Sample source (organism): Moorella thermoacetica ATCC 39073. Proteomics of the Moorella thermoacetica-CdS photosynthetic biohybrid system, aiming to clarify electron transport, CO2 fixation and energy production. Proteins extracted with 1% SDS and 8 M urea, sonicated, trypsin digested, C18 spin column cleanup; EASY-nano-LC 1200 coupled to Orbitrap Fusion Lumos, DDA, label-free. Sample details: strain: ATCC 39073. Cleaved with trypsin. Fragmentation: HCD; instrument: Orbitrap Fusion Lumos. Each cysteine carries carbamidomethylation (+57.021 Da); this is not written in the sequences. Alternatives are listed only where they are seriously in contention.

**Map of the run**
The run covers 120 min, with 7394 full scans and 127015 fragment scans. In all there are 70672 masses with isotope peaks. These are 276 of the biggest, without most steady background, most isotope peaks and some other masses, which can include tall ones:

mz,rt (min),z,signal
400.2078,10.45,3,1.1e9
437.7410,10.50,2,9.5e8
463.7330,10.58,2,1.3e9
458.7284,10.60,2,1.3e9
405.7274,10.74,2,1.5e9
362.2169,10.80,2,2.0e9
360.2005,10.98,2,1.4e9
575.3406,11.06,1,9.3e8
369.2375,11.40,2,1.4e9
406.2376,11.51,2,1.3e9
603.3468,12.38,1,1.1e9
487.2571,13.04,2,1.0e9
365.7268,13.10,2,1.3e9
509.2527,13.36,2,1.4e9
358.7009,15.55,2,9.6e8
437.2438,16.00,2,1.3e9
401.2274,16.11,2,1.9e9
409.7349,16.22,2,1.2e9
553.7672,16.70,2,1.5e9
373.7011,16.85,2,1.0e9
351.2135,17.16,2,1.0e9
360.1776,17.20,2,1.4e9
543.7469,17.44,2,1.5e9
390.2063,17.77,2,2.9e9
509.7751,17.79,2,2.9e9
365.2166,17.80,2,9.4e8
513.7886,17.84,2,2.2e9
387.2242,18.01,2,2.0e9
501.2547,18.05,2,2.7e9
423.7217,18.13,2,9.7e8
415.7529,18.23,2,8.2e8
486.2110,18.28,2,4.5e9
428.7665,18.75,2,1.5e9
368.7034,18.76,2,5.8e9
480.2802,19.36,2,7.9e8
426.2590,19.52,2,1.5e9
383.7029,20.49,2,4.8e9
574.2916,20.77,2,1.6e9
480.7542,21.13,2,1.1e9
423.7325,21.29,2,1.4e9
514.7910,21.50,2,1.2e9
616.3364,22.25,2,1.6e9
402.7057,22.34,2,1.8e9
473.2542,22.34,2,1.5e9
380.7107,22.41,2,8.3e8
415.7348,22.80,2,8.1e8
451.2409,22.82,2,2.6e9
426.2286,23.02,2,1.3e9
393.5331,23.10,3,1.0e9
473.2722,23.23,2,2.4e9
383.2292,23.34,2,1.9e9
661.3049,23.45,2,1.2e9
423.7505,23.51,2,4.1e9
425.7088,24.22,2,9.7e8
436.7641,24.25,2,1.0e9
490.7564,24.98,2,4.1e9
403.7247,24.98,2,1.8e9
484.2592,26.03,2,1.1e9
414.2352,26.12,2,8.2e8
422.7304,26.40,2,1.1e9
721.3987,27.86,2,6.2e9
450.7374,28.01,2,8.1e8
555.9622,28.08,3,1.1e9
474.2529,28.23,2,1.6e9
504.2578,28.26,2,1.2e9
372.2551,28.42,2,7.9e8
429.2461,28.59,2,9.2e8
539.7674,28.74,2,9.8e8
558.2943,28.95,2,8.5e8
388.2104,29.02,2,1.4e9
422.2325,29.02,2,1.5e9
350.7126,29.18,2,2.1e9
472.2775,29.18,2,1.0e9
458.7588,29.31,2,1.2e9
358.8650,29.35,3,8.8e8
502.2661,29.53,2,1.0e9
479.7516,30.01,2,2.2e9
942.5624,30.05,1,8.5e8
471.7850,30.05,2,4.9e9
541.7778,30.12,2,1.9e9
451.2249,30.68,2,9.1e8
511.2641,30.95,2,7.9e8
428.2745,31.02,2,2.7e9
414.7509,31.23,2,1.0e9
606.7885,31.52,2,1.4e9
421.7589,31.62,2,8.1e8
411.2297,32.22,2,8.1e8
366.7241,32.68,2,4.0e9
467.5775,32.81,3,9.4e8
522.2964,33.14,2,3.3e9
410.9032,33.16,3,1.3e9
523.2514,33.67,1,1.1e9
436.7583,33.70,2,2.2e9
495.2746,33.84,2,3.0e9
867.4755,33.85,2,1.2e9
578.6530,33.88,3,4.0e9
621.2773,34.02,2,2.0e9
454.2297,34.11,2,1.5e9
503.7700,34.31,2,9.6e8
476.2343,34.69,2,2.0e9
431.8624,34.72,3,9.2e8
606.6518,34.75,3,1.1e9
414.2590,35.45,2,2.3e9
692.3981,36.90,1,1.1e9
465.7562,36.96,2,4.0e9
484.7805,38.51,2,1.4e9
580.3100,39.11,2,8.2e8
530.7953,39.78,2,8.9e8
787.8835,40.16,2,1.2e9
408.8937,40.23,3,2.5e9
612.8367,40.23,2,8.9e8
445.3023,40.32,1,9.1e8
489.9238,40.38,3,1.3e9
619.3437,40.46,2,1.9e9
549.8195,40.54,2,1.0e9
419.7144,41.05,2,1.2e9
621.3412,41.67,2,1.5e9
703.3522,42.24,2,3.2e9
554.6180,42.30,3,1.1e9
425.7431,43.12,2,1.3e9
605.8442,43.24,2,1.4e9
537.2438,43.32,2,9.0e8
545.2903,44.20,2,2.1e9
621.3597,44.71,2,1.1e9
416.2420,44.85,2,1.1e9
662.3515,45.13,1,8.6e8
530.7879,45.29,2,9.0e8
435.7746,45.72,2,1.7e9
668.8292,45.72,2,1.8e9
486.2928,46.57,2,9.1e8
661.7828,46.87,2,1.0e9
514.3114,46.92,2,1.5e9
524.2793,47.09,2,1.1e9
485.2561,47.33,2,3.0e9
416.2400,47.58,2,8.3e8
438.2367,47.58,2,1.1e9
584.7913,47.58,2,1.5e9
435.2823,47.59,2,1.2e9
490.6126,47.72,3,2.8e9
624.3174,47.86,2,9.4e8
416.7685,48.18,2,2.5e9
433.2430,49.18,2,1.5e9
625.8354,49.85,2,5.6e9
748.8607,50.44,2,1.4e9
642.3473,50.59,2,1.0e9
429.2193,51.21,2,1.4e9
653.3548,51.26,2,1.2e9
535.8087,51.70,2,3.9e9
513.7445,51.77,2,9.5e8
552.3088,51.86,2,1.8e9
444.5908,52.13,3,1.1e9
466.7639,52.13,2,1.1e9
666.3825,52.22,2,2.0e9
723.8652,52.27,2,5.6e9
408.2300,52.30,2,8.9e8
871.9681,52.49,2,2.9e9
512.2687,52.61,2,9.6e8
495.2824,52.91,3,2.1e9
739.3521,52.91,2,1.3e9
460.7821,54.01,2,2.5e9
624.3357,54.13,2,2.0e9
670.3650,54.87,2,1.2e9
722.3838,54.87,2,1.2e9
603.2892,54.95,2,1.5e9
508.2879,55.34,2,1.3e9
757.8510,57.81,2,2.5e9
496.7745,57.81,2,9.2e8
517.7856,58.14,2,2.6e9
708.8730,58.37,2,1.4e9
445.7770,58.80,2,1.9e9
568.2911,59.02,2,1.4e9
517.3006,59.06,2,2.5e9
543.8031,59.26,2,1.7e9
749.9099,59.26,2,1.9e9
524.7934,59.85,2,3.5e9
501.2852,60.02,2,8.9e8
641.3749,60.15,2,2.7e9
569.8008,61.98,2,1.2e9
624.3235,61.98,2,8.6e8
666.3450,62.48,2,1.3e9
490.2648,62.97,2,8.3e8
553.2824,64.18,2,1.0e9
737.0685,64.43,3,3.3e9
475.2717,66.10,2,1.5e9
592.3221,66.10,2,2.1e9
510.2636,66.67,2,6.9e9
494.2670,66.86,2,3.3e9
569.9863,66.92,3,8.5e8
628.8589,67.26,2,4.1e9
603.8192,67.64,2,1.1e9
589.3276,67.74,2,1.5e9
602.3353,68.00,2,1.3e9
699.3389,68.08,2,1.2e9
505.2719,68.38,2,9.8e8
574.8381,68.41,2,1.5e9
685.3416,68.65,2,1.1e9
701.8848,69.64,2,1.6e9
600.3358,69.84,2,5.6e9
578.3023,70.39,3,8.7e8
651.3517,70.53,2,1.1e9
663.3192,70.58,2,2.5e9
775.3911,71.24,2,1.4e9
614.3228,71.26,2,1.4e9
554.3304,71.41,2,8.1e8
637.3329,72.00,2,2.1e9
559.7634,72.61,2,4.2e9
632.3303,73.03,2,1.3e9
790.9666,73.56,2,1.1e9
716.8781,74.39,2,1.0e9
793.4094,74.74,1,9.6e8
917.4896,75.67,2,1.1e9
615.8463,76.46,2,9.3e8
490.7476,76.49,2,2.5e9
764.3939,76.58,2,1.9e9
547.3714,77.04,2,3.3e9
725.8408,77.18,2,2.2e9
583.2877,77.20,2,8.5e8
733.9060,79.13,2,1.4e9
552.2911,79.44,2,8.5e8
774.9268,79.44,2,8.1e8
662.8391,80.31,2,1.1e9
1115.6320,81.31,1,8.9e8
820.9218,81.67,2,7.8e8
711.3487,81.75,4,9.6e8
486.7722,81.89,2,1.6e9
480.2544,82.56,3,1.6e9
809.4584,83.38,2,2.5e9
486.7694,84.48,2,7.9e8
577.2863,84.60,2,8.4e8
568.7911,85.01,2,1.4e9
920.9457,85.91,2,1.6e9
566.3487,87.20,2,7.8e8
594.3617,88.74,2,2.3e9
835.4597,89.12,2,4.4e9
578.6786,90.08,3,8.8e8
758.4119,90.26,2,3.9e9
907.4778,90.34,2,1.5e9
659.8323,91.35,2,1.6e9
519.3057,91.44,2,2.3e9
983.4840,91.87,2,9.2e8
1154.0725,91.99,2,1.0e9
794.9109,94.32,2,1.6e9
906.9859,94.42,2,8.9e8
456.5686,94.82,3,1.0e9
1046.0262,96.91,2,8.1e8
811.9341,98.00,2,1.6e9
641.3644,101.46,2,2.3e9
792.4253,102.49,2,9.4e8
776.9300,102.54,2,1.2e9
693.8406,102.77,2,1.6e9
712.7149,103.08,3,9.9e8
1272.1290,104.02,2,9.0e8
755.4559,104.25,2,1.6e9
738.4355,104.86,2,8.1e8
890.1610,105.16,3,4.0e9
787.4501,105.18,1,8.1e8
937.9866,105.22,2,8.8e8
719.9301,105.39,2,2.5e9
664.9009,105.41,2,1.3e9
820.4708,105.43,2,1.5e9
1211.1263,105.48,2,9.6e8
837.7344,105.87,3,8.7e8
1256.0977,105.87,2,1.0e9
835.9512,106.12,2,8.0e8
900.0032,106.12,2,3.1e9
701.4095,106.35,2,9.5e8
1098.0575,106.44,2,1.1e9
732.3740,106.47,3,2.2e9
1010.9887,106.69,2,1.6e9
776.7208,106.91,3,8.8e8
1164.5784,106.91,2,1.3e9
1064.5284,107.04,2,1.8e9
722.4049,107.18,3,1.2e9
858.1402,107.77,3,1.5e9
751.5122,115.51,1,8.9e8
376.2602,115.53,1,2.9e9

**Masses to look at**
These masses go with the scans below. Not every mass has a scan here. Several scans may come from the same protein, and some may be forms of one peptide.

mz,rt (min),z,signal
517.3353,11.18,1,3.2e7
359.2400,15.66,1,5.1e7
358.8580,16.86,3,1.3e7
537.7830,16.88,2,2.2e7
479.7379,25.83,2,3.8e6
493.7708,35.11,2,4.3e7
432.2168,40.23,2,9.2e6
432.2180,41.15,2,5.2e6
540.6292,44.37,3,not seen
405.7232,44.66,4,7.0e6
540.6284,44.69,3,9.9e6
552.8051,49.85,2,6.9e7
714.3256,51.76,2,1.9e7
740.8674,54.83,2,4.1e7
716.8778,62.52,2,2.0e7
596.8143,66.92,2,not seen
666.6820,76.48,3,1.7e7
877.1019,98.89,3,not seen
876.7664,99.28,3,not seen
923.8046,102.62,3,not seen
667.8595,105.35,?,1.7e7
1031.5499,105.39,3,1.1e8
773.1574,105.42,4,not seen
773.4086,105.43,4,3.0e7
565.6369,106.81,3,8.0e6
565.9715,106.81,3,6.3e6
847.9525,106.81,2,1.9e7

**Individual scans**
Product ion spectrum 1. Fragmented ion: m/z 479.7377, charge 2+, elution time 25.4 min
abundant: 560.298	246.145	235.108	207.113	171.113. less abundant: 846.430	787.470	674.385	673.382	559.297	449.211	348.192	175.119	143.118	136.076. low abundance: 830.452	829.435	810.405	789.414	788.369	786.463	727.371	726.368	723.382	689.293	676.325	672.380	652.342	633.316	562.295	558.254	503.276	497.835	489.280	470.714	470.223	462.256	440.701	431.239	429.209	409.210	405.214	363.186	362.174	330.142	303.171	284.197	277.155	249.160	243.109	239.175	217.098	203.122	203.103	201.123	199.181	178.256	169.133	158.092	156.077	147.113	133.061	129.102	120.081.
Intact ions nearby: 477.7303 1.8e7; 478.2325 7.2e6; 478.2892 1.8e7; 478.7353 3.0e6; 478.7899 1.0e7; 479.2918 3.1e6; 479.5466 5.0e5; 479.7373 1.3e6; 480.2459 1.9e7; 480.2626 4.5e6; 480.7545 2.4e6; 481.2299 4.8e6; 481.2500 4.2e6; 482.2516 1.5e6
Top hit: AVVMEVSSH
Chance of being right: 90%
From: UDP-N-acetylmuramoyl-L-alanyl-D-glutamate--2,6-diaminopimelate ligase (murE, Q2RK84)
What each peak is:
143.118,a2
156.077,y1
171.113,b2
243.109,y2
330.142,y3
429.209,y4
558.254,y5
689.293,y6
788.369,y7

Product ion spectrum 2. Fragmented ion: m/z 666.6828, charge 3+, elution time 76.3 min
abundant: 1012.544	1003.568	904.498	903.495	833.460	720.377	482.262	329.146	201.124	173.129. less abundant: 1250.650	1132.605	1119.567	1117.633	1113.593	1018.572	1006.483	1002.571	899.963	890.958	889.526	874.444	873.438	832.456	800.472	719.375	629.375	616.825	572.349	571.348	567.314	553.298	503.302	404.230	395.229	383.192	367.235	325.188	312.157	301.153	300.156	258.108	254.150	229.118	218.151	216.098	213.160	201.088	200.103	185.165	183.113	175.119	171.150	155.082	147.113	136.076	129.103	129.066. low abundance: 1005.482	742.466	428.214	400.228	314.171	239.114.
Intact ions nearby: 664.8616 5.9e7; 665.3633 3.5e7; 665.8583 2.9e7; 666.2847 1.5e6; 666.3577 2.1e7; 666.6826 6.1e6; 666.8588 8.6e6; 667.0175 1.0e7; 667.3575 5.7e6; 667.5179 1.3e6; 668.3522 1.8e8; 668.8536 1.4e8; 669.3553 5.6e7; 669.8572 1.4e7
Top hit: TVVVDYAHTPDGLENVLR
Chance of being right: 90%
From: UDP-N-acetylmuramoyl-L-alanyl-D-glutamate--2,6-diaminopimelate ligase (murE, Q2RK84)
What each peak is:
136.076,Y immonium
173.129,a2
175.119,y1
183.113,b2-H2O
201.124,b2
300.156,int. GLE
314.171,int. VVD
383.192,int. PDGL
616.825,y11-H2O²⁺
1012.544,y9
1113.593,y10
1250.650,y11

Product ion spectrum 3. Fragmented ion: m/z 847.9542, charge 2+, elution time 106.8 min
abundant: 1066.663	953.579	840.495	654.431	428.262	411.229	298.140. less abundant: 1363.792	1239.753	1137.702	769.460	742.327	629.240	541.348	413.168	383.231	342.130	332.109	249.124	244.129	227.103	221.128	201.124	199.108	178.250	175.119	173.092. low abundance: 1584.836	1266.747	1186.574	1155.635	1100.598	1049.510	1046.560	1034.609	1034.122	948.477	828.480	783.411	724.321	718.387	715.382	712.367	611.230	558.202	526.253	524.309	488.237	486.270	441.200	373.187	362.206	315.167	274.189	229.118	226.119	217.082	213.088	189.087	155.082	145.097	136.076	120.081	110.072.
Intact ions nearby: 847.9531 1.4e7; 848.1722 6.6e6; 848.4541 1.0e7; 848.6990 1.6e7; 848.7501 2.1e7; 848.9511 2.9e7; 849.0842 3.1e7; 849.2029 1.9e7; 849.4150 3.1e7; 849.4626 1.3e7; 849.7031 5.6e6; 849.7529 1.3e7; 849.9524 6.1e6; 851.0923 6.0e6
Top hit: SEDPEAIIADILPGVR
Chance of being right: 99%
From: UDP-N-acetylmuramoyl-L-alanyl-D-glutamate--2,6-diaminopimelate ligase (murE, Q2RK84)
What each peak is:
155.082,int. PG
175.119,y1
189.087,a2
199.108,int. PE-CO
201.124,int. DI-CO
213.088,int. DP
217.082,b2
227.103,int. PE
229.118,int. DI
274.189,y2
298.140,int. PEA
332.109,b3
342.130,int. EDP
413.168,int. DPEA
428.262,y4
524.309,int. PEAII
541.348,y5
558.202,b5
611.230,b6-H2O
629.240,b6
654.431,y6
724.321,b7-H2O
742.327,b7
769.460,y7
840.495,y8
953.579,y9
1066.663,y10
1137.702,y11
1266.747,y12
1363.792,y13

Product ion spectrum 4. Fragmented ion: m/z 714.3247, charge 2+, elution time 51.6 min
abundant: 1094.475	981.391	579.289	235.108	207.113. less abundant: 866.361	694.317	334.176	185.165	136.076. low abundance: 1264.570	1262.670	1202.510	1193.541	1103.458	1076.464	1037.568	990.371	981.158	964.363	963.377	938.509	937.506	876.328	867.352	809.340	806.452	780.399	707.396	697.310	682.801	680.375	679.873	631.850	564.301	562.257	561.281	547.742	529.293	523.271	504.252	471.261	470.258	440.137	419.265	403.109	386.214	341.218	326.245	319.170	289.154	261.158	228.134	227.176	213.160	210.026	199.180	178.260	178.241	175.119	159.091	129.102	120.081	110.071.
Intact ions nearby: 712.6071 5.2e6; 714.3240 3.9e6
Top hit: YAVIN(+0.98)GDDPYGSR
Chance of being right: 99%
From: UDP-N-acetylmuramoyl-L-alanyl-D-glutamate--2,6-diaminopimelate ligase (murE, Q2RK84)
What each peak is:
136.076,Y immonium
175.119,y1
185.165,int. VI-CO
207.113,a2
213.160,int. VI
235.108,b2
319.170,y3
334.176,b3
403.109,int. N(+0.98)GDD
547.742,y10²⁺
561.281,y5-H2O
562.257,y5-NH3
579.289,y5
694.317,y6
809.340,y7
866.361,y8
963.377,y9-H2O
964.363,y9-NH3
981.391,y9
1076.464,y10-H2O
1094.475,y10
1193.541,y11
1264.570,y12

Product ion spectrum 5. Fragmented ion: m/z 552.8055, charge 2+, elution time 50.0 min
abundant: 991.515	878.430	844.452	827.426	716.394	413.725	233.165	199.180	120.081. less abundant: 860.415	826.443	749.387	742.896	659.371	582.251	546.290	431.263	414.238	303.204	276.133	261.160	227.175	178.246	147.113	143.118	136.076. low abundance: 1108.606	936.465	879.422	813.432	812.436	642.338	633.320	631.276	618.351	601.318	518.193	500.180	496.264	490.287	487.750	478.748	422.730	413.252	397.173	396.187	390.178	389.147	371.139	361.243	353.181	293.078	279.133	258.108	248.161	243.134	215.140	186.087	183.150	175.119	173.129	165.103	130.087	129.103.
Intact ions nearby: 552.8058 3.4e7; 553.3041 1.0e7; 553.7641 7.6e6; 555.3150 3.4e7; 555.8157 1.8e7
Top hit: LFQGLDQGVK
Chance of being right: 99%
From: UDP-N-acetylmuramoyl-L-alanyl-D-glutamate--2,6-diaminopimelate ligase (murE, Q2RK84)
What each peak is:
120.081,F immonium
129.103,y1-H2O
130.087,y1-NH3
147.113,y1
186.087,int. QG
233.165,a2
261.160,b2
276.133,int. FQ
303.204,y3
413.252,y4-H2O
413.725,y8-H2O²⁺
414.238,y4-NH3
422.730,y8²⁺
431.263,y4
487.750,y9-NH3²⁺
496.264,y9²⁺
546.290,y5
642.338,y6-NH3
659.371,y6
716.394,y7
826.443,y8-H2O
827.426,y8-NH3
844.452,y8
991.515,y9

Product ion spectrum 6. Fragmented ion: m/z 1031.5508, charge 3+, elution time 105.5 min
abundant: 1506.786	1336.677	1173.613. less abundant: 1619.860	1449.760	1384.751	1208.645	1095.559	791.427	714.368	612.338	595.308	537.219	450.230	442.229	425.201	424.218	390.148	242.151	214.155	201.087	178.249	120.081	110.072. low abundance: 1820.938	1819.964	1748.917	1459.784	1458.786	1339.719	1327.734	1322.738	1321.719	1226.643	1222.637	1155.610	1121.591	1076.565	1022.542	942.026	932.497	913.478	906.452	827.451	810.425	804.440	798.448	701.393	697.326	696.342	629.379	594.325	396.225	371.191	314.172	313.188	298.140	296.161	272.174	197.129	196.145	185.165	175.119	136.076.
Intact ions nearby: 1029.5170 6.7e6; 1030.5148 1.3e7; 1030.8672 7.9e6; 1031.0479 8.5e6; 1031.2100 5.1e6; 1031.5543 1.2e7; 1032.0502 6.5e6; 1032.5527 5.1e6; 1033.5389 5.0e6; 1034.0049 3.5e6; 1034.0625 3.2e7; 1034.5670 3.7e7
Top hit: VLPAEHTTPESLDLQHLLYQMVSLQAR with an M+3 precursor
Chance of being right: 70%
Could also be: VLPAEHTTPESLDLQ(+0.98)HLLYQMVSLQAR with an M+2 precursor, probability 20%
The extra dalton could be deamidation or an isotope peak.
From: UDP-N-acetylmuramoyl-L-alanyl-D-glutamate--2,6-diaminopimelate ligase (murE, Q2RK84)
What each peak is, assuming the first:
110.072,H immonium
136.076,Y immonium
175.119,y1
185.165,a2
804.440,y7
932.497,y8
1095.559,y9
1208.645,y10
1321.719,y11
1458.786,y12
1459.784,y12 iso1

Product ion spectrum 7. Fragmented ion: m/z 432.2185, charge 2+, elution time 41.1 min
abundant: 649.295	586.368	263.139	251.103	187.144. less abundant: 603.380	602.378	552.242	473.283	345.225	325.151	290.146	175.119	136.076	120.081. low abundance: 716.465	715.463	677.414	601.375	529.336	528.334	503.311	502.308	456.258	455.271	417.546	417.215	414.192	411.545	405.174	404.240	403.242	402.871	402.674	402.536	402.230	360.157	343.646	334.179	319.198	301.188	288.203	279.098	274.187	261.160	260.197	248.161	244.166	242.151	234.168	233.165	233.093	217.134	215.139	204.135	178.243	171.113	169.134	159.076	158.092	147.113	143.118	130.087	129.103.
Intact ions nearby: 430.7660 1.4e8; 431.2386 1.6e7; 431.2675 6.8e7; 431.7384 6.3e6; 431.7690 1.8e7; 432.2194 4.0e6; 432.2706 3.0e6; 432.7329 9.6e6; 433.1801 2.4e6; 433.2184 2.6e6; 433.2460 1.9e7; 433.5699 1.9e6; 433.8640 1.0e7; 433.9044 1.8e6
Top hit: TLPFDDR
Chance of being right: 98%
From: UDP-N-acetylmuramoyl-L-alanyl-D-glutamate--2,6-diaminopimelate ligase (murE, Q2RK84)
What each peak is:
120.081,F immonium
158.092,y1-NH3
175.119,y1
187.144,a2
215.139,b2
290.146,y2
325.151,y5²⁺
360.157,int. PFD
405.174,y3
552.242,y4
649.295,y5

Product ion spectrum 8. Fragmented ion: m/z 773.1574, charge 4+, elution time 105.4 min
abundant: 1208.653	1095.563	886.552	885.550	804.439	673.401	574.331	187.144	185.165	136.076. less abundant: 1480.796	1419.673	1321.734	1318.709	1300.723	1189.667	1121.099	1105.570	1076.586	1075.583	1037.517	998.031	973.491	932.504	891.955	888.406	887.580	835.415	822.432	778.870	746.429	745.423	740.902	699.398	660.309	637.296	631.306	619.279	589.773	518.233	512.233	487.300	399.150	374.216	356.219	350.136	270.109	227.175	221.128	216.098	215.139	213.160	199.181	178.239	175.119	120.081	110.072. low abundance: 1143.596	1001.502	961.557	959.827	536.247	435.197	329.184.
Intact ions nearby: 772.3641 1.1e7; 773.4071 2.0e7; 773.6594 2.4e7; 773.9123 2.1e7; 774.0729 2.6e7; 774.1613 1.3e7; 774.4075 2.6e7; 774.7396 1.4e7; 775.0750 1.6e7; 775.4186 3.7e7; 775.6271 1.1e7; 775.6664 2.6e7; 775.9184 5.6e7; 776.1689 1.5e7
Top hit: VLPAEHTTPESLDLQHLLYQMVSLQAR
Chance of being right: 90%
From: UDP-N-acetylmuramoyl-L-alanyl-D-glutamate--2,6-diaminopimelate ligase (murE, Q2RK84)
What each peak is:
110.072,H immonium
136.076,Y immonium
175.119,y1
185.165,a2
199.181,int. LL-CO
213.160,b2
227.175,int. LL
329.184,int. SLQ
374.216,y3
435.197,int. PAEH
487.300,y4
536.247,int. PAEHT
574.331,y5
637.296,int. PAEHTT
673.401,y6
804.439,y7
932.504,y8
959.827,y25³⁺
998.031,b18²⁺
1095.563,y9
1121.099,y19²⁺
1143.596,b20²⁺
1208.653,y10
1321.734,y11

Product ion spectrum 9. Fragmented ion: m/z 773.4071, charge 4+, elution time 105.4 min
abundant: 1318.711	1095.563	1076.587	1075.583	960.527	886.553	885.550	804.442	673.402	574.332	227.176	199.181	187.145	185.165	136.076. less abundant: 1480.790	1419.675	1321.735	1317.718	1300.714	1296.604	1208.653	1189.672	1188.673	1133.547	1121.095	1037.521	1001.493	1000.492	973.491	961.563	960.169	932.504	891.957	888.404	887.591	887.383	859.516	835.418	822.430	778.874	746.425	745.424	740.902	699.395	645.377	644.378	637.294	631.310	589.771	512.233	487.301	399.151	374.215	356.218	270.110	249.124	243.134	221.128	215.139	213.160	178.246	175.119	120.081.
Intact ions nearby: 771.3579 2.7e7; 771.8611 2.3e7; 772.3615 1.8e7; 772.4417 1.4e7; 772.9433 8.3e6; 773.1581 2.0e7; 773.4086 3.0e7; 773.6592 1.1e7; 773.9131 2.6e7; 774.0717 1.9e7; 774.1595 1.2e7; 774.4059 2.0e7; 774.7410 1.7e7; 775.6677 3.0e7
Top hit: VLPAEHTTPESLDLQHLLYQMVSLQAR with an M+1 precursor
Chance of being right: 90%
From: UDP-N-acetylmuramoyl-L-alanyl-D-glutamate--2,6-diaminopimelate ligase (murE, Q2RK84)
What each peak is:
136.076,Y immonium
175.119,y1
185.165,a2
213.160,b2
374.215,y3
487.301,y4
574.332,y5
637.294,int. PAEHTT
673.402,y6
804.442,y7
932.504,y8
1095.563,y9
1121.095,y19²⁺
1208.653,y10
1321.735,y11

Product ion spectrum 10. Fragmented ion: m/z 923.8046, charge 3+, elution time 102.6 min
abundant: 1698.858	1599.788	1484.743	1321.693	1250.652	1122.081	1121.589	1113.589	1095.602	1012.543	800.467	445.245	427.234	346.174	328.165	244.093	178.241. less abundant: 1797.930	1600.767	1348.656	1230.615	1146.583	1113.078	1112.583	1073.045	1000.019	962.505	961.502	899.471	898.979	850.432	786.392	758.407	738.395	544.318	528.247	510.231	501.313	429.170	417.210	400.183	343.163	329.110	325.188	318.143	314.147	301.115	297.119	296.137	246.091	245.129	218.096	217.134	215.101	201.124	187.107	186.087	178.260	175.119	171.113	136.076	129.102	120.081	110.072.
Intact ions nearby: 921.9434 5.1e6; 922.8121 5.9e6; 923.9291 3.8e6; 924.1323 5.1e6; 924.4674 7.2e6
Against scan 2, this peptide measures about 771.37 Da heavier. Shared peaks include that scan's y1, y9, y10 and y11.
Top hit: VDQGQPFTVVVDYAHTPDGLENVLR
Chance of being right: 99%
From: UDP-N-acetylmuramoyl-L-alanyl-D-glutamate--2,6-diaminopimelate ligase (murE, Q2RK84)
What each peak is:
110.072,H immonium
120.081,F immonium
136.076,Y immonium
171.113,int. GL
175.119,y1
186.087,int. QG
187.107,a2
201.124,int. TV
215.101,b2
217.134,int. PF-CO
244.093,int. DQ
245.129,int. PF
301.115,int. DQG
314.147,int. QGQ
343.163,b3
400.183,b4
445.245,int. PFTV
501.313,y4
510.231,b5-H2O
528.247,b5
544.318,int. PFTVV
800.467,y7
899.471,y16²⁺
1012.543,y9
1073.045,y19²⁺
1112.583,y20-H2O²⁺
1113.078,y20-NH3²⁺
1113.589,y10
1121.589,y20²⁺
1250.652,y11
1321.693,y12
1484.743,y13
1599.788,y14
1698.858,y15
1797.930,y16

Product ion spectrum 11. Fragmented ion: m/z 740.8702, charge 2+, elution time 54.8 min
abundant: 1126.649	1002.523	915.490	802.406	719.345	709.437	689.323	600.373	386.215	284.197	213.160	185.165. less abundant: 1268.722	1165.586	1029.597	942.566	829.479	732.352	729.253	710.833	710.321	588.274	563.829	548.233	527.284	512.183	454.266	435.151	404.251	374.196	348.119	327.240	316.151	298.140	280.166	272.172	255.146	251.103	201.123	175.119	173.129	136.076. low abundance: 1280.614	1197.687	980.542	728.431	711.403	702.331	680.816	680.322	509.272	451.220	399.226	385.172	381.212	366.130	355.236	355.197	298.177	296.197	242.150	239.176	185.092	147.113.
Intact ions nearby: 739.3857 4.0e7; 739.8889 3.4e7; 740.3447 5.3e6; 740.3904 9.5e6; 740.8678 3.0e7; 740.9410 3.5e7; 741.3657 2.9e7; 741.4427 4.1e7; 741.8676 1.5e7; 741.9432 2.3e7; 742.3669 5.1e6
Top hit: LSDYSIITSDNPR
Chance of being right: 99%
From: UDP-N-acetylmuramoyl-L-alanyl-D-glutamate--2,6-diaminopimelate ligase (murE, Q2RK84)
What each peak is:
136.076,Y immonium
173.129,a2
175.119,y1
201.123,b2
255.146,y2-NH3
272.172,y2
298.140,b3-H2O
316.151,b3
348.119,int. SDY-H2O
366.130,int. SDY
386.215,y3
548.233,b5-H2O
588.274,y5
689.323,y6
732.352,precursor-NH3²⁺
802.406,y7
915.490,y8
1002.523,y9
1165.586,y10
1280.614,y11
Probably co-isolated: LVAAPSLTQPVSAVK (2+, m/z 740.94): y1 147.113, b2 213.160, b3 284.197, b4 355.236, y4 404.251, y6 600.373, y7 728.431, y8 829.479, y9 942.566, y10 1029.597, y11 1126.649, y12 1197.687, y13 1268.722

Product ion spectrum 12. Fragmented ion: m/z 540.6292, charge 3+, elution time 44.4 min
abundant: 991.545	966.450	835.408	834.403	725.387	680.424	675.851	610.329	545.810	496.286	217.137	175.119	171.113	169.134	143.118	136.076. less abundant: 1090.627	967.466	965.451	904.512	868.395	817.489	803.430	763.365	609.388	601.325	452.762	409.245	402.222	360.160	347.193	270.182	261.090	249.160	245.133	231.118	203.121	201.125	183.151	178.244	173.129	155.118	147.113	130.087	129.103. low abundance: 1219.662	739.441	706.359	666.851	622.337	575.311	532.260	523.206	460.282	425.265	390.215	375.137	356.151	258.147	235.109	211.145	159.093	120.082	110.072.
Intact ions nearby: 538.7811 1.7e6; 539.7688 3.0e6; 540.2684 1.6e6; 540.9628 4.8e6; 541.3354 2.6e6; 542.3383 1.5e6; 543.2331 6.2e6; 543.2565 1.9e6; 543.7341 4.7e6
Against scan 1, the neutral mass is about 661.40 Da heavier. Recurring here: that scan's b2. Moved by the same mass: that scan's y1 to 817.489 (y7 here), y2 to 904.512 (y8 here), y3 to 991.545 (y9 here), y4 to 1090.627 (y10 here), y5 to 1219.662 (y11 here).
Top hit: AVVMEVSSHALALHR
Chance of being right: 99%
From: UDP-N-acetylmuramoyl-L-alanyl-D-glutamate--2,6-diaminopimelate ligase (murE, Q2RK84)
What each peak is:
110.072,H immonium
143.118,a2
171.113,b2
175.119,y1
203.121,int. VM-CO
231.118,int. VM
261.090,int. ME
270.182,b3
360.160,int. VME
409.245,y7²⁺
425.265,y3
452.762,y8²⁺
545.810,y10²⁺
601.325,y11-H2O²⁺
609.388,y5
610.329,y11²⁺
666.851,y12-H2O²⁺
675.851,y12²⁺
680.424,y6
725.387,y13²⁺
817.489,y7
904.512,y8
991.545,y9
1090.627,y10
1219.662,y11
Probably co-isolated: IMAGMDIAEK (2+, m/z 539.77): y1 147.113, b2 245.133, y3 347.193, y7 763.365, y8 834.403, y9 965.451

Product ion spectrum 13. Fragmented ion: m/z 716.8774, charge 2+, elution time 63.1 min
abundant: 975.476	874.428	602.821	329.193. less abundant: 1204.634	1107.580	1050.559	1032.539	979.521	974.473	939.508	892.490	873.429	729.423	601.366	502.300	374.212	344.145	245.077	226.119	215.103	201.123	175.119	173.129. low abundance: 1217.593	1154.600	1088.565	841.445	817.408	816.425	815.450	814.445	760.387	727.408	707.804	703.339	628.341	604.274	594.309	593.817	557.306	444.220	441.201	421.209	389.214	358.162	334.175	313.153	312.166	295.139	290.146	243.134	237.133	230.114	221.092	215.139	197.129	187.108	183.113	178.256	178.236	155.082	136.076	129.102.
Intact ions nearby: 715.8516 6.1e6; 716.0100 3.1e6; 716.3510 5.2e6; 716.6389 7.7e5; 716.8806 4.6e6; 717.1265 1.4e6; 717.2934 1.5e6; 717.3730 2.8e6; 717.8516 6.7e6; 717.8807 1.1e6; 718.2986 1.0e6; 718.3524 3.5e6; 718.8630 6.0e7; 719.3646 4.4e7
Top hit: EVPGASYQVLVDR
Chance of being right: 99%
From: UDP-N-acetylmuramoyl-L-alanyl-D-glutamate--2,6-diaminopimelate ligase (murE, Q2RK84)
What each peak is:
136.076,Y immonium
175.119,y1
201.123,a2
226.119,int. PGA
290.146,y2
313.153,int. PGAS
389.214,y3
502.300,y4
593.817,y11-H2O²⁺
594.309,y11-NH3²⁺
601.366,y5
602.821,y11²⁺
604.274,int. PGASYQ
729.423,y6
892.490,y7
979.521,y8
1032.539,y9-H2O
1050.559,y9
1107.580,y10
1204.634,y11
Probably co-isolated: VDELTGGMALDPGR (2+, m/z 715.85): b2 215.103, y3 329.193, b3 344.145, y4 444.220, y5 557.306, y6 628.341, y9 873.429, y10 974.473

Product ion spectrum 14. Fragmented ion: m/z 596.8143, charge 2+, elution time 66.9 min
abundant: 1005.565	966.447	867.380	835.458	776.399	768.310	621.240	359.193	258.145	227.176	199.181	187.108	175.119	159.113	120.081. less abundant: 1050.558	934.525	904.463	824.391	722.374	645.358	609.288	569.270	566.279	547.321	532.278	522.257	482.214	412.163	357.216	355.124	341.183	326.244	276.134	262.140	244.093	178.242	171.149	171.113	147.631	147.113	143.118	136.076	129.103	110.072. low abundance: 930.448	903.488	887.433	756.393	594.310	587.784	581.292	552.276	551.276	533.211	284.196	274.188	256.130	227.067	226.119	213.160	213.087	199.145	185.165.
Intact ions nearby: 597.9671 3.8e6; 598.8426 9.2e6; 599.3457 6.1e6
Top hit: LLVVFGCGGDR
Chance of being right: 99%
From: UDP-N-acetylmuramoyl-L-alanyl-D-glutamate--2,6-diaminopimelate ligase (murE, Q2RK84)
What each peak is:
120.081,F immonium
175.119,y1
199.181,a2
227.176,b2
326.244,b3
621.240,y6
768.310,y7
867.380,y8
966.447,y9
Probably co-isolated: SVAVLLSYPDK (2+, m/z 596.33): y1 147.113, b2 187.108, b3 258.145, y2 262.140, b4 357.216, y3 359.193, y4 522.257, y5 609.288, y6 722.374, y7 835.458, y8 934.525, y9 1005.565

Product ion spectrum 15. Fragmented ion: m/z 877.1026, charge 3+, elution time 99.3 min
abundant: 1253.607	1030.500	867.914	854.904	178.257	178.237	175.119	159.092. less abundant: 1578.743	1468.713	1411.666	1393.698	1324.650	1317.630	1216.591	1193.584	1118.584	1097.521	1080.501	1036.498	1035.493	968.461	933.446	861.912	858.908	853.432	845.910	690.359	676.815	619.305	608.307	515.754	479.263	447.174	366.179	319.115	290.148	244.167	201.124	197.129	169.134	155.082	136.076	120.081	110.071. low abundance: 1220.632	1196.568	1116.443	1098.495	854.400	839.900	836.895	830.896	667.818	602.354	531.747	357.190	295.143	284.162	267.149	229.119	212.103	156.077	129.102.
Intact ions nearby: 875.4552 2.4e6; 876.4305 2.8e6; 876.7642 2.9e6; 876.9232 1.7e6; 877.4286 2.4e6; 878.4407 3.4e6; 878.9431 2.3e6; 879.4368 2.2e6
Top hit: DIHLETGGSTSLVTWPGGEAAMELR with an M+2 precursor
Chance of being right: 90%
From: UDP-N-acetylmuramoyl-L-alanyl-D-glutamate--2,6-diaminopimelate ligase (murE, Q2RK84)
What each peak is:
110.071,H immonium
159.092,W immonium
175.119,y1
201.124,a2
212.103,int. PGG
229.119,b2
366.179,b3
479.263,b4
515.754,y10²⁺
608.307,b5
690.359,y6
933.446,y9
1030.500,y10
1080.501,b11-H2O
1098.495,b11
1193.584,b12-H2O
1216.591,y11
1317.630,y12
1393.698,b14-H2O

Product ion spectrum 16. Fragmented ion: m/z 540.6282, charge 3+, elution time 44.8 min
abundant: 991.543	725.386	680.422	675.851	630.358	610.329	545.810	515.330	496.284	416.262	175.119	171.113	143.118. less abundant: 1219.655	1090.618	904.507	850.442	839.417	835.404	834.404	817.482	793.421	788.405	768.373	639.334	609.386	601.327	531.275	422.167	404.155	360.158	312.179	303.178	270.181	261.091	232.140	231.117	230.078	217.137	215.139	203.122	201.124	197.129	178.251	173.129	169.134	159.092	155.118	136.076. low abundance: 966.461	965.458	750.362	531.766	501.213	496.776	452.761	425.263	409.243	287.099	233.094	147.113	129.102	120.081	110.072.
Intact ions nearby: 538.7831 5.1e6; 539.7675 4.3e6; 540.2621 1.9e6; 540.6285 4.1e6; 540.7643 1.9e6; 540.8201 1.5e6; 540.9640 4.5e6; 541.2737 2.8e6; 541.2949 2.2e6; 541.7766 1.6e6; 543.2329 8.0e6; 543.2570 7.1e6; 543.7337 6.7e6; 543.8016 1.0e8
The same precursor as scan 12 and at about the same time. Recurring here: that scan's y8²⁺, y9, y10, y10²⁺, y11, y11²⁺, y12²⁺ and y13²⁺.
Top hit: AVVMEVSSHALALHR
Chance of being right: 99%
From: UDP-N-acetylmuramoyl-L-alanyl-D-glutamate--2,6-diaminopimelate ligase (murE, Q2RK84)
What each peak is:
110.072,H immonium
143.118,a2
171.113,b2
175.119,y1
203.122,int. VM-CO
231.117,int. VM
233.094,int. ME-CO
261.091,int. ME
270.181,b3
312.179,y2
360.158,int. VME
409.243,y7²⁺
425.263,y3
452.761,y8²⁺
545.810,y10²⁺
601.327,y11-H2O²⁺
609.386,y5
610.329,y11²⁺
675.851,y12²⁺
680.422,y6
725.386,y13²⁺
817.482,y7
904.507,y8
991.543,y9
1090.618,y10
1219.655,y11
Probably co-isolated: GGDGYDVLAGR (2+, m/z 540.26): b3 230.078, y2 232.140, b4 287.099, y3 303.178, y4 416.262, y5 515.330, y6 630.358, y7 793.421, y8 850.442

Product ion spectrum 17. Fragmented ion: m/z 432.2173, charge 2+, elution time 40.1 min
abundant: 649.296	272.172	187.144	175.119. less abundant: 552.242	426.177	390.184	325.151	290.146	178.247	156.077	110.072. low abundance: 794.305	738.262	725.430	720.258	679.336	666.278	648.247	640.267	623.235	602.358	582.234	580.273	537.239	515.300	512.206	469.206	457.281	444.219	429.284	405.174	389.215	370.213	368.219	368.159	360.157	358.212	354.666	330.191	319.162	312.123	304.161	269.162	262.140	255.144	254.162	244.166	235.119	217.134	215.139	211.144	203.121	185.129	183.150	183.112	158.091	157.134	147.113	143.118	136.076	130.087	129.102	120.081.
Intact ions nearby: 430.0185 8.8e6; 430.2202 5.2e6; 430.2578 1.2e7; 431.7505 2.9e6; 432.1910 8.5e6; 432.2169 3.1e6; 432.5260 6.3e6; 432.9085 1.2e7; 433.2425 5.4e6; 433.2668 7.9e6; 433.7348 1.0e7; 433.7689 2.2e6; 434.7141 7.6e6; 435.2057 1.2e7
Same precursor as scan 7. The peaks in common include scan 7's b2, y1, y2, y3, y4, y5 and y5²⁺.
Top hit: TLPFDDR
Chance of being right: 95%
From: UDP-N-acetylmuramoyl-L-alanyl-D-glutamate--2,6-diaminopimelate ligase (murE, Q2RK84)
What each peak is:
120.081,F immonium
158.091,y1-NH3
175.119,y1
187.144,a2
215.139,b2
290.146,y2
325.151,y5²⁺
358.212,int. LPF
360.157,int. PFD
405.174,y3
552.242,y4
649.296,y5

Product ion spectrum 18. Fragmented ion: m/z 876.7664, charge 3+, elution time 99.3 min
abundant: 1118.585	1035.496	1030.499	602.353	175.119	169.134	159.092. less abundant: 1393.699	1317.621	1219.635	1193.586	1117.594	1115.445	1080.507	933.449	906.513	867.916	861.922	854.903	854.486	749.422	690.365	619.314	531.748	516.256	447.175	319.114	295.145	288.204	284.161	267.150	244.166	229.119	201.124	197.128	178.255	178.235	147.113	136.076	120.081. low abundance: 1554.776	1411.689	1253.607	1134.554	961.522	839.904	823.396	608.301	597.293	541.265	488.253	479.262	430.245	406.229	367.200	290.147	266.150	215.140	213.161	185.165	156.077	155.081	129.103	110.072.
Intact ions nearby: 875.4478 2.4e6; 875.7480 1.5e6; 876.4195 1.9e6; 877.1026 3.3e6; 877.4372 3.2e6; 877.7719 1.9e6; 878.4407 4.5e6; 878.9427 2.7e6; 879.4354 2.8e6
Top hit: DIHLETGGSTSLVTWPGGEAAMELR with an M+1 precursor
Chance of being right: 99%
From: UDP-N-acetylmuramoyl-L-alanyl-D-glutamate--2,6-diaminopimelate ligase (murE, Q2RK84)
What each peak is:
110.072,H immonium
159.092,W immonium
175.119,y1
201.124,a2
229.119,b2
288.204,y2
479.262,b4
597.293,b12-H2O²⁺
608.301,b5
690.365,y6
823.396,b8
933.449,y9
1030.499,y10
1080.507,b11-H2O
1193.586,b12-H2O
1317.621,y12
1393.699,b14-H2O

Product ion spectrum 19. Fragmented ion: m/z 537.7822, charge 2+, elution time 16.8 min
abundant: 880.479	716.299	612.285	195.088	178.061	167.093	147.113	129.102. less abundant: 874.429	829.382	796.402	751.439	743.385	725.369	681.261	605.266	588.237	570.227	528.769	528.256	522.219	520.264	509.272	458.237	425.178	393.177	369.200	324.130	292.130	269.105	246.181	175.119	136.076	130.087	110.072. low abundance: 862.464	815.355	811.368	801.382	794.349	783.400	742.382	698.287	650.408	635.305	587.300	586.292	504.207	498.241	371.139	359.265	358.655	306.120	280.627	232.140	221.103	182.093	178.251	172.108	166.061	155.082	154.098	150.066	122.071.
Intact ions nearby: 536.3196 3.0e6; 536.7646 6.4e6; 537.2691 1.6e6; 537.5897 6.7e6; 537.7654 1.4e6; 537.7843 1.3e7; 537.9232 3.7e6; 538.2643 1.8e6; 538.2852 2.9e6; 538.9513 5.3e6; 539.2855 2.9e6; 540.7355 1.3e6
Top hit: GHETYQIVK
Chance of being right: 99%
From: UDP-N-acetylmuramoyl-L-alanyl-D-glutamate--2,6-diaminopimelate ligase (murE, Q2RK84)
What each peak is:
110.072,H immonium
129.102,y1-H2O
130.087,y1-NH3
136.076,Y immonium
147.113,y1
167.093,a2
195.088,b2
246.181,y2
292.130,int. YQ
306.120,b3-H2O
324.130,b3
358.655,b6²⁺
359.265,y3
393.177,int. TYQ
425.178,b4
509.272,y8²⁺
522.219,int. ETYQ
570.227,b5-H2O
588.237,b5
698.287,b6-H2O
716.299,b6
751.439,y6
811.368,b7-H2O
829.382,b7
862.464,y7-H2O
880.479,y7
Probably co-isolated: M(+15.99)HLQGTMAINEHGR (3+, m/z 537.59): y1 175.119, y2 232.140, y3 369.200, y4 498.241, y5 612.285, y6 725.369, y7 796.402, b7 815.355

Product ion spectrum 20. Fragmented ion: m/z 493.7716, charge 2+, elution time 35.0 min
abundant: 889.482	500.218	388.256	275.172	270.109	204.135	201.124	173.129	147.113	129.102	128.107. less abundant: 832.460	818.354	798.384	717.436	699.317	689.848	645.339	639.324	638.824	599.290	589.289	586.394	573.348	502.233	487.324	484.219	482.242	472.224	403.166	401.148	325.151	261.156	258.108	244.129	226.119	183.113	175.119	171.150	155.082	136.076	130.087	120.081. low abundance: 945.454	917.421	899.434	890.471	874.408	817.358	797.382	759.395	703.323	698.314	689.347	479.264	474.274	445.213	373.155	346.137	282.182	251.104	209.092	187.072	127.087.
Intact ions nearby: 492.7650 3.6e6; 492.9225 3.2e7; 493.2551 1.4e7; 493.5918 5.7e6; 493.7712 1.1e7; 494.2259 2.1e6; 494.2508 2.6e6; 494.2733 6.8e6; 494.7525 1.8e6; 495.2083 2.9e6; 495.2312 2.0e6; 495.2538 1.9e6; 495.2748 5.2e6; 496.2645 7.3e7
Top hit: PGDMVVIAGK
Chance of being right: 99%
From: UDP-N-acetylmuramoyl-L-alanyl-D-glutamate--2,6-diaminopimelate ligase (murE, Q2RK84)
What each peak is:
127.087,a2
129.102,y1-H2O
130.087,y1-NH3
147.113,y1
155.082,b2
204.135,y2
270.109,b3
275.172,y3
373.155,a4
388.256,y4
401.148,b4
403.166,int. GDMV
445.213,int. DMVV
472.224,a5
487.324,y5
500.218,b5
586.394,y6
599.290,b6
717.436,y7
832.460,y8
889.482,y9

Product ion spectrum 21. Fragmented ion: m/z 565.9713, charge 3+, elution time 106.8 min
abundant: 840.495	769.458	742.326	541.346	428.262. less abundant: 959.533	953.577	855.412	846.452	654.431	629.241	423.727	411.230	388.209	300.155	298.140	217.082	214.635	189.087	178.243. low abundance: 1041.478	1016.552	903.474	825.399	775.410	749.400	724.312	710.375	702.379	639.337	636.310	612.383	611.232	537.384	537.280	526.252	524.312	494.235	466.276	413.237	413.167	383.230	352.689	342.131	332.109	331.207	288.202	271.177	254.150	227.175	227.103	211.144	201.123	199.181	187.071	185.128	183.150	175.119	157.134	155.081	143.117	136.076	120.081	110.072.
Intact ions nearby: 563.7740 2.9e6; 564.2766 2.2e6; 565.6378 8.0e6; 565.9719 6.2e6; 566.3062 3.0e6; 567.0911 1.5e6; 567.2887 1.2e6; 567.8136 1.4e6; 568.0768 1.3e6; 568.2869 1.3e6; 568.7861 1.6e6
Top hit: SEDPEAIIADILPGVR with an M+1 precursor
Chance of being right: 99%
From: UDP-N-acetylmuramoyl-L-alanyl-D-glutamate--2,6-diaminopimelate ligase (murE, Q2RK84)
What each peak is:
155.081,int. PG
157.134,int. AI-CO
175.119,y1
183.150,int. LP-CO
185.128,int. AI
187.071,int. AD
189.087,a2
199.181,int. II-CO
211.144,int. LP
214.635,y4²⁺
217.082,b2
227.103,int. PE
227.175,int. II
254.150,int. PGV
271.177,y5²⁺
298.140,int. PEA
300.155,int. IAD
331.207,y3
332.109,b3
342.131,int. EDP
413.167,int. DPEA
413.237,int. IIAD
428.262,y4
524.312,int. PEAII
541.346,y5
611.232,b6-H2O
629.241,b6
654.431,y6
724.312,b7-H2O
742.326,b7
769.458,y7
840.495,y8
855.412,b8
953.577,y9
1041.478,b10

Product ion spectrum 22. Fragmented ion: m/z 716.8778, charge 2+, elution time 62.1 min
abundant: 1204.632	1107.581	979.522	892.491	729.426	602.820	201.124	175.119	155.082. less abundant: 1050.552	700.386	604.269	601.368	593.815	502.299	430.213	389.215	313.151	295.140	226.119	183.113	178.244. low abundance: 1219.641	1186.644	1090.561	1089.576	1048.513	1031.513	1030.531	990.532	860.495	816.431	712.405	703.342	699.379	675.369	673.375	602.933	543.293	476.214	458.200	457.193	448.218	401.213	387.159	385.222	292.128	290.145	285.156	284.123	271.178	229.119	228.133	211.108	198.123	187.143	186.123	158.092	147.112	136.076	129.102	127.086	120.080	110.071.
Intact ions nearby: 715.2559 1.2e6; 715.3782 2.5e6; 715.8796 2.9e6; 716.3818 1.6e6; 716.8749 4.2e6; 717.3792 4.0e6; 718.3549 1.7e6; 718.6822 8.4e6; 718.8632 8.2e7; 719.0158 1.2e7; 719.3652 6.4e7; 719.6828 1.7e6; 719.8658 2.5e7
Same precursor as scan 13. Shared peaks include scan 13's y5, y6, y7, y8, y9, y10, y11 and y11²⁺.
Top hit: EVPGASYQVLVDR
Chance of being right: 99%
From: UDP-N-acetylmuramoyl-L-alanyl-D-glutamate--2,6-diaminopimelate ligase (murE, Q2RK84)
What each peak is:
127.086,int. PG-CO
136.076,Y immonium
155.082,int. PG
158.092,y1-NH3
175.119,y1
201.124,a2
211.108,b2-H2O
226.119,int. PGA
228.133,int. QV
229.119,b2
290.145,y2
292.128,int. YQ
313.151,int. PGAS
389.215,y3
476.214,int. PGASY
502.299,y4
593.815,y11-H2O²⁺
601.368,y5
602.820,y11²⁺
712.405,y6-NH3
729.426,y6
892.491,y7
979.522,y8
1050.552,y9
1089.576,y10-H2O
1090.561,y10-NH3
1107.581,y10
1204.632,y11

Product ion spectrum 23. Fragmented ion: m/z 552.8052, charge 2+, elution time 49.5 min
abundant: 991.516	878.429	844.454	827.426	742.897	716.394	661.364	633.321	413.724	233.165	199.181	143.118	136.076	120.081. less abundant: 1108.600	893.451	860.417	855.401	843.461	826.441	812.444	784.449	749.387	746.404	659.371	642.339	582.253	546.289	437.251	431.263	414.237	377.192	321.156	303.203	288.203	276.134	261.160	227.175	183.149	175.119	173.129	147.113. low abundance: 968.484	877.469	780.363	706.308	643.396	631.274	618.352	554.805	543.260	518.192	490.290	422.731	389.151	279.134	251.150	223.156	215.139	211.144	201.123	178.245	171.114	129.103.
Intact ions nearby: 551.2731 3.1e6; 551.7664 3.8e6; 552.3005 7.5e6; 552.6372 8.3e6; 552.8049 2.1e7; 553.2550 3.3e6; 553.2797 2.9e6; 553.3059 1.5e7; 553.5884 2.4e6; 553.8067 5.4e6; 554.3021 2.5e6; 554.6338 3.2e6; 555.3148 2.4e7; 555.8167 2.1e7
Same precursor as scan 5 and at about the same time. The peaks in common include that scan's y3, y4, y5, y6, y7, y8, y8²⁺ and y9.
Top hit: LFQGLDQGVK
Chance of being right: 99%
From: UDP-N-acetylmuramoyl-L-alanyl-D-glutamate--2,6-diaminopimelate ligase (murE, Q2RK84)
What each peak is:
120.081,F immonium
129.103,y1-H2O
147.113,y1
233.165,a2
261.160,b2
276.134,int. FQ
303.203,y3
413.724,y8-H2O²⁺
414.237,y4-NH3
422.731,y8²⁺
431.263,y4
546.289,y5
659.371,y6
716.394,y7
826.441,y8-H2O
827.426,y8-NH3
844.454,y8
991.516,y9
Probably co-isolated: GLYGRPPAPISEEIR (3+, m/z 552.30): b2 171.114, y1 175.119, y2 288.203, y5 633.321, y6 746.404, b8 812.444, y7 843.461, y10 1108.600

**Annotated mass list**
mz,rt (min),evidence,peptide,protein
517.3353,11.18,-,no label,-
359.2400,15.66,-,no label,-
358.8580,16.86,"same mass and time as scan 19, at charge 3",GHETYQIVK,murE
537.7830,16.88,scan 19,GHETYQIVK,murE
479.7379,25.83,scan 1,AVVMEVSSH,murE
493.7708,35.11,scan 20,PGDMVVIAGK,murE
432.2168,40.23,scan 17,TLPFDDR,murE
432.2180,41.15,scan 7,TLPFDDR,murE
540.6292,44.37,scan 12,AVVMEVSSHALALHR,murE
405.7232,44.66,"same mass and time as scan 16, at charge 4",AVVMEVSSHALALHR,murE
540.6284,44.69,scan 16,AVVMEVSSHALALHR,murE
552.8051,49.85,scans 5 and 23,LFQGLDQGVK,murE
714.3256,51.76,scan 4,YAVIN(+0.98)GDDPYGSR,murE
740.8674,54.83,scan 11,LSDYSIITSDNPR,murE
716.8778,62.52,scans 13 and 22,EVPGASYQVLVDR,murE
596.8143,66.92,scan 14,LLVVFGCGGDR,murE
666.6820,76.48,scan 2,TVVVDYAHTPDGLENVLR,murE
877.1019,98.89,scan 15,DIHLETGGSTSLVTWPGGEAAMELR with an M+2 precursor,murE
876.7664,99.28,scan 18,DIHLETGGSTSLVTWPGGEAAMELR with an M+1 precursor,murE
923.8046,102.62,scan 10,VDQGQPFTVVVDYAHTPDGLENVLR,murE
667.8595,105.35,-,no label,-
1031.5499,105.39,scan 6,VLPAEHTTPESLDLQHLLYQMVSLQAR with an M+3 precursor (uncertain),murE
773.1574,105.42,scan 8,VLPAEHTTPESLDLQHLLYQMVSLQAR,murE
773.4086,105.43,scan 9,VLPAEHTTPESLDLQHLLYQMVSLQAR with an M+1 precursor,murE
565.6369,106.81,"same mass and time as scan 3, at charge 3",SEDPEAIIADILPGVR,murE
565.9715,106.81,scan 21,SEDPEAIIADILPGVR with an M+1 precursor,murE
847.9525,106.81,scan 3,SEDPEAIIADILPGVR,murE

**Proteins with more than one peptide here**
- Scans 1, 2, 3, 4, 5, 6, 7, 8, 9, 10, 11, 12, 13, 14, 15, 16, 17, 18, 19, 20, 21, 22 and 23: 15 peptides of UDP-N-acetylmuramoyl-L-alanyl-D-glutamate--2,6-diaminopimelate ligase (murE, Q2RK84). These scans cover residues 146-187, 222-231, 236-248, 272-296, 340-364, 374-384, 399-440, 453-471 and 474-480 of its 499 residues.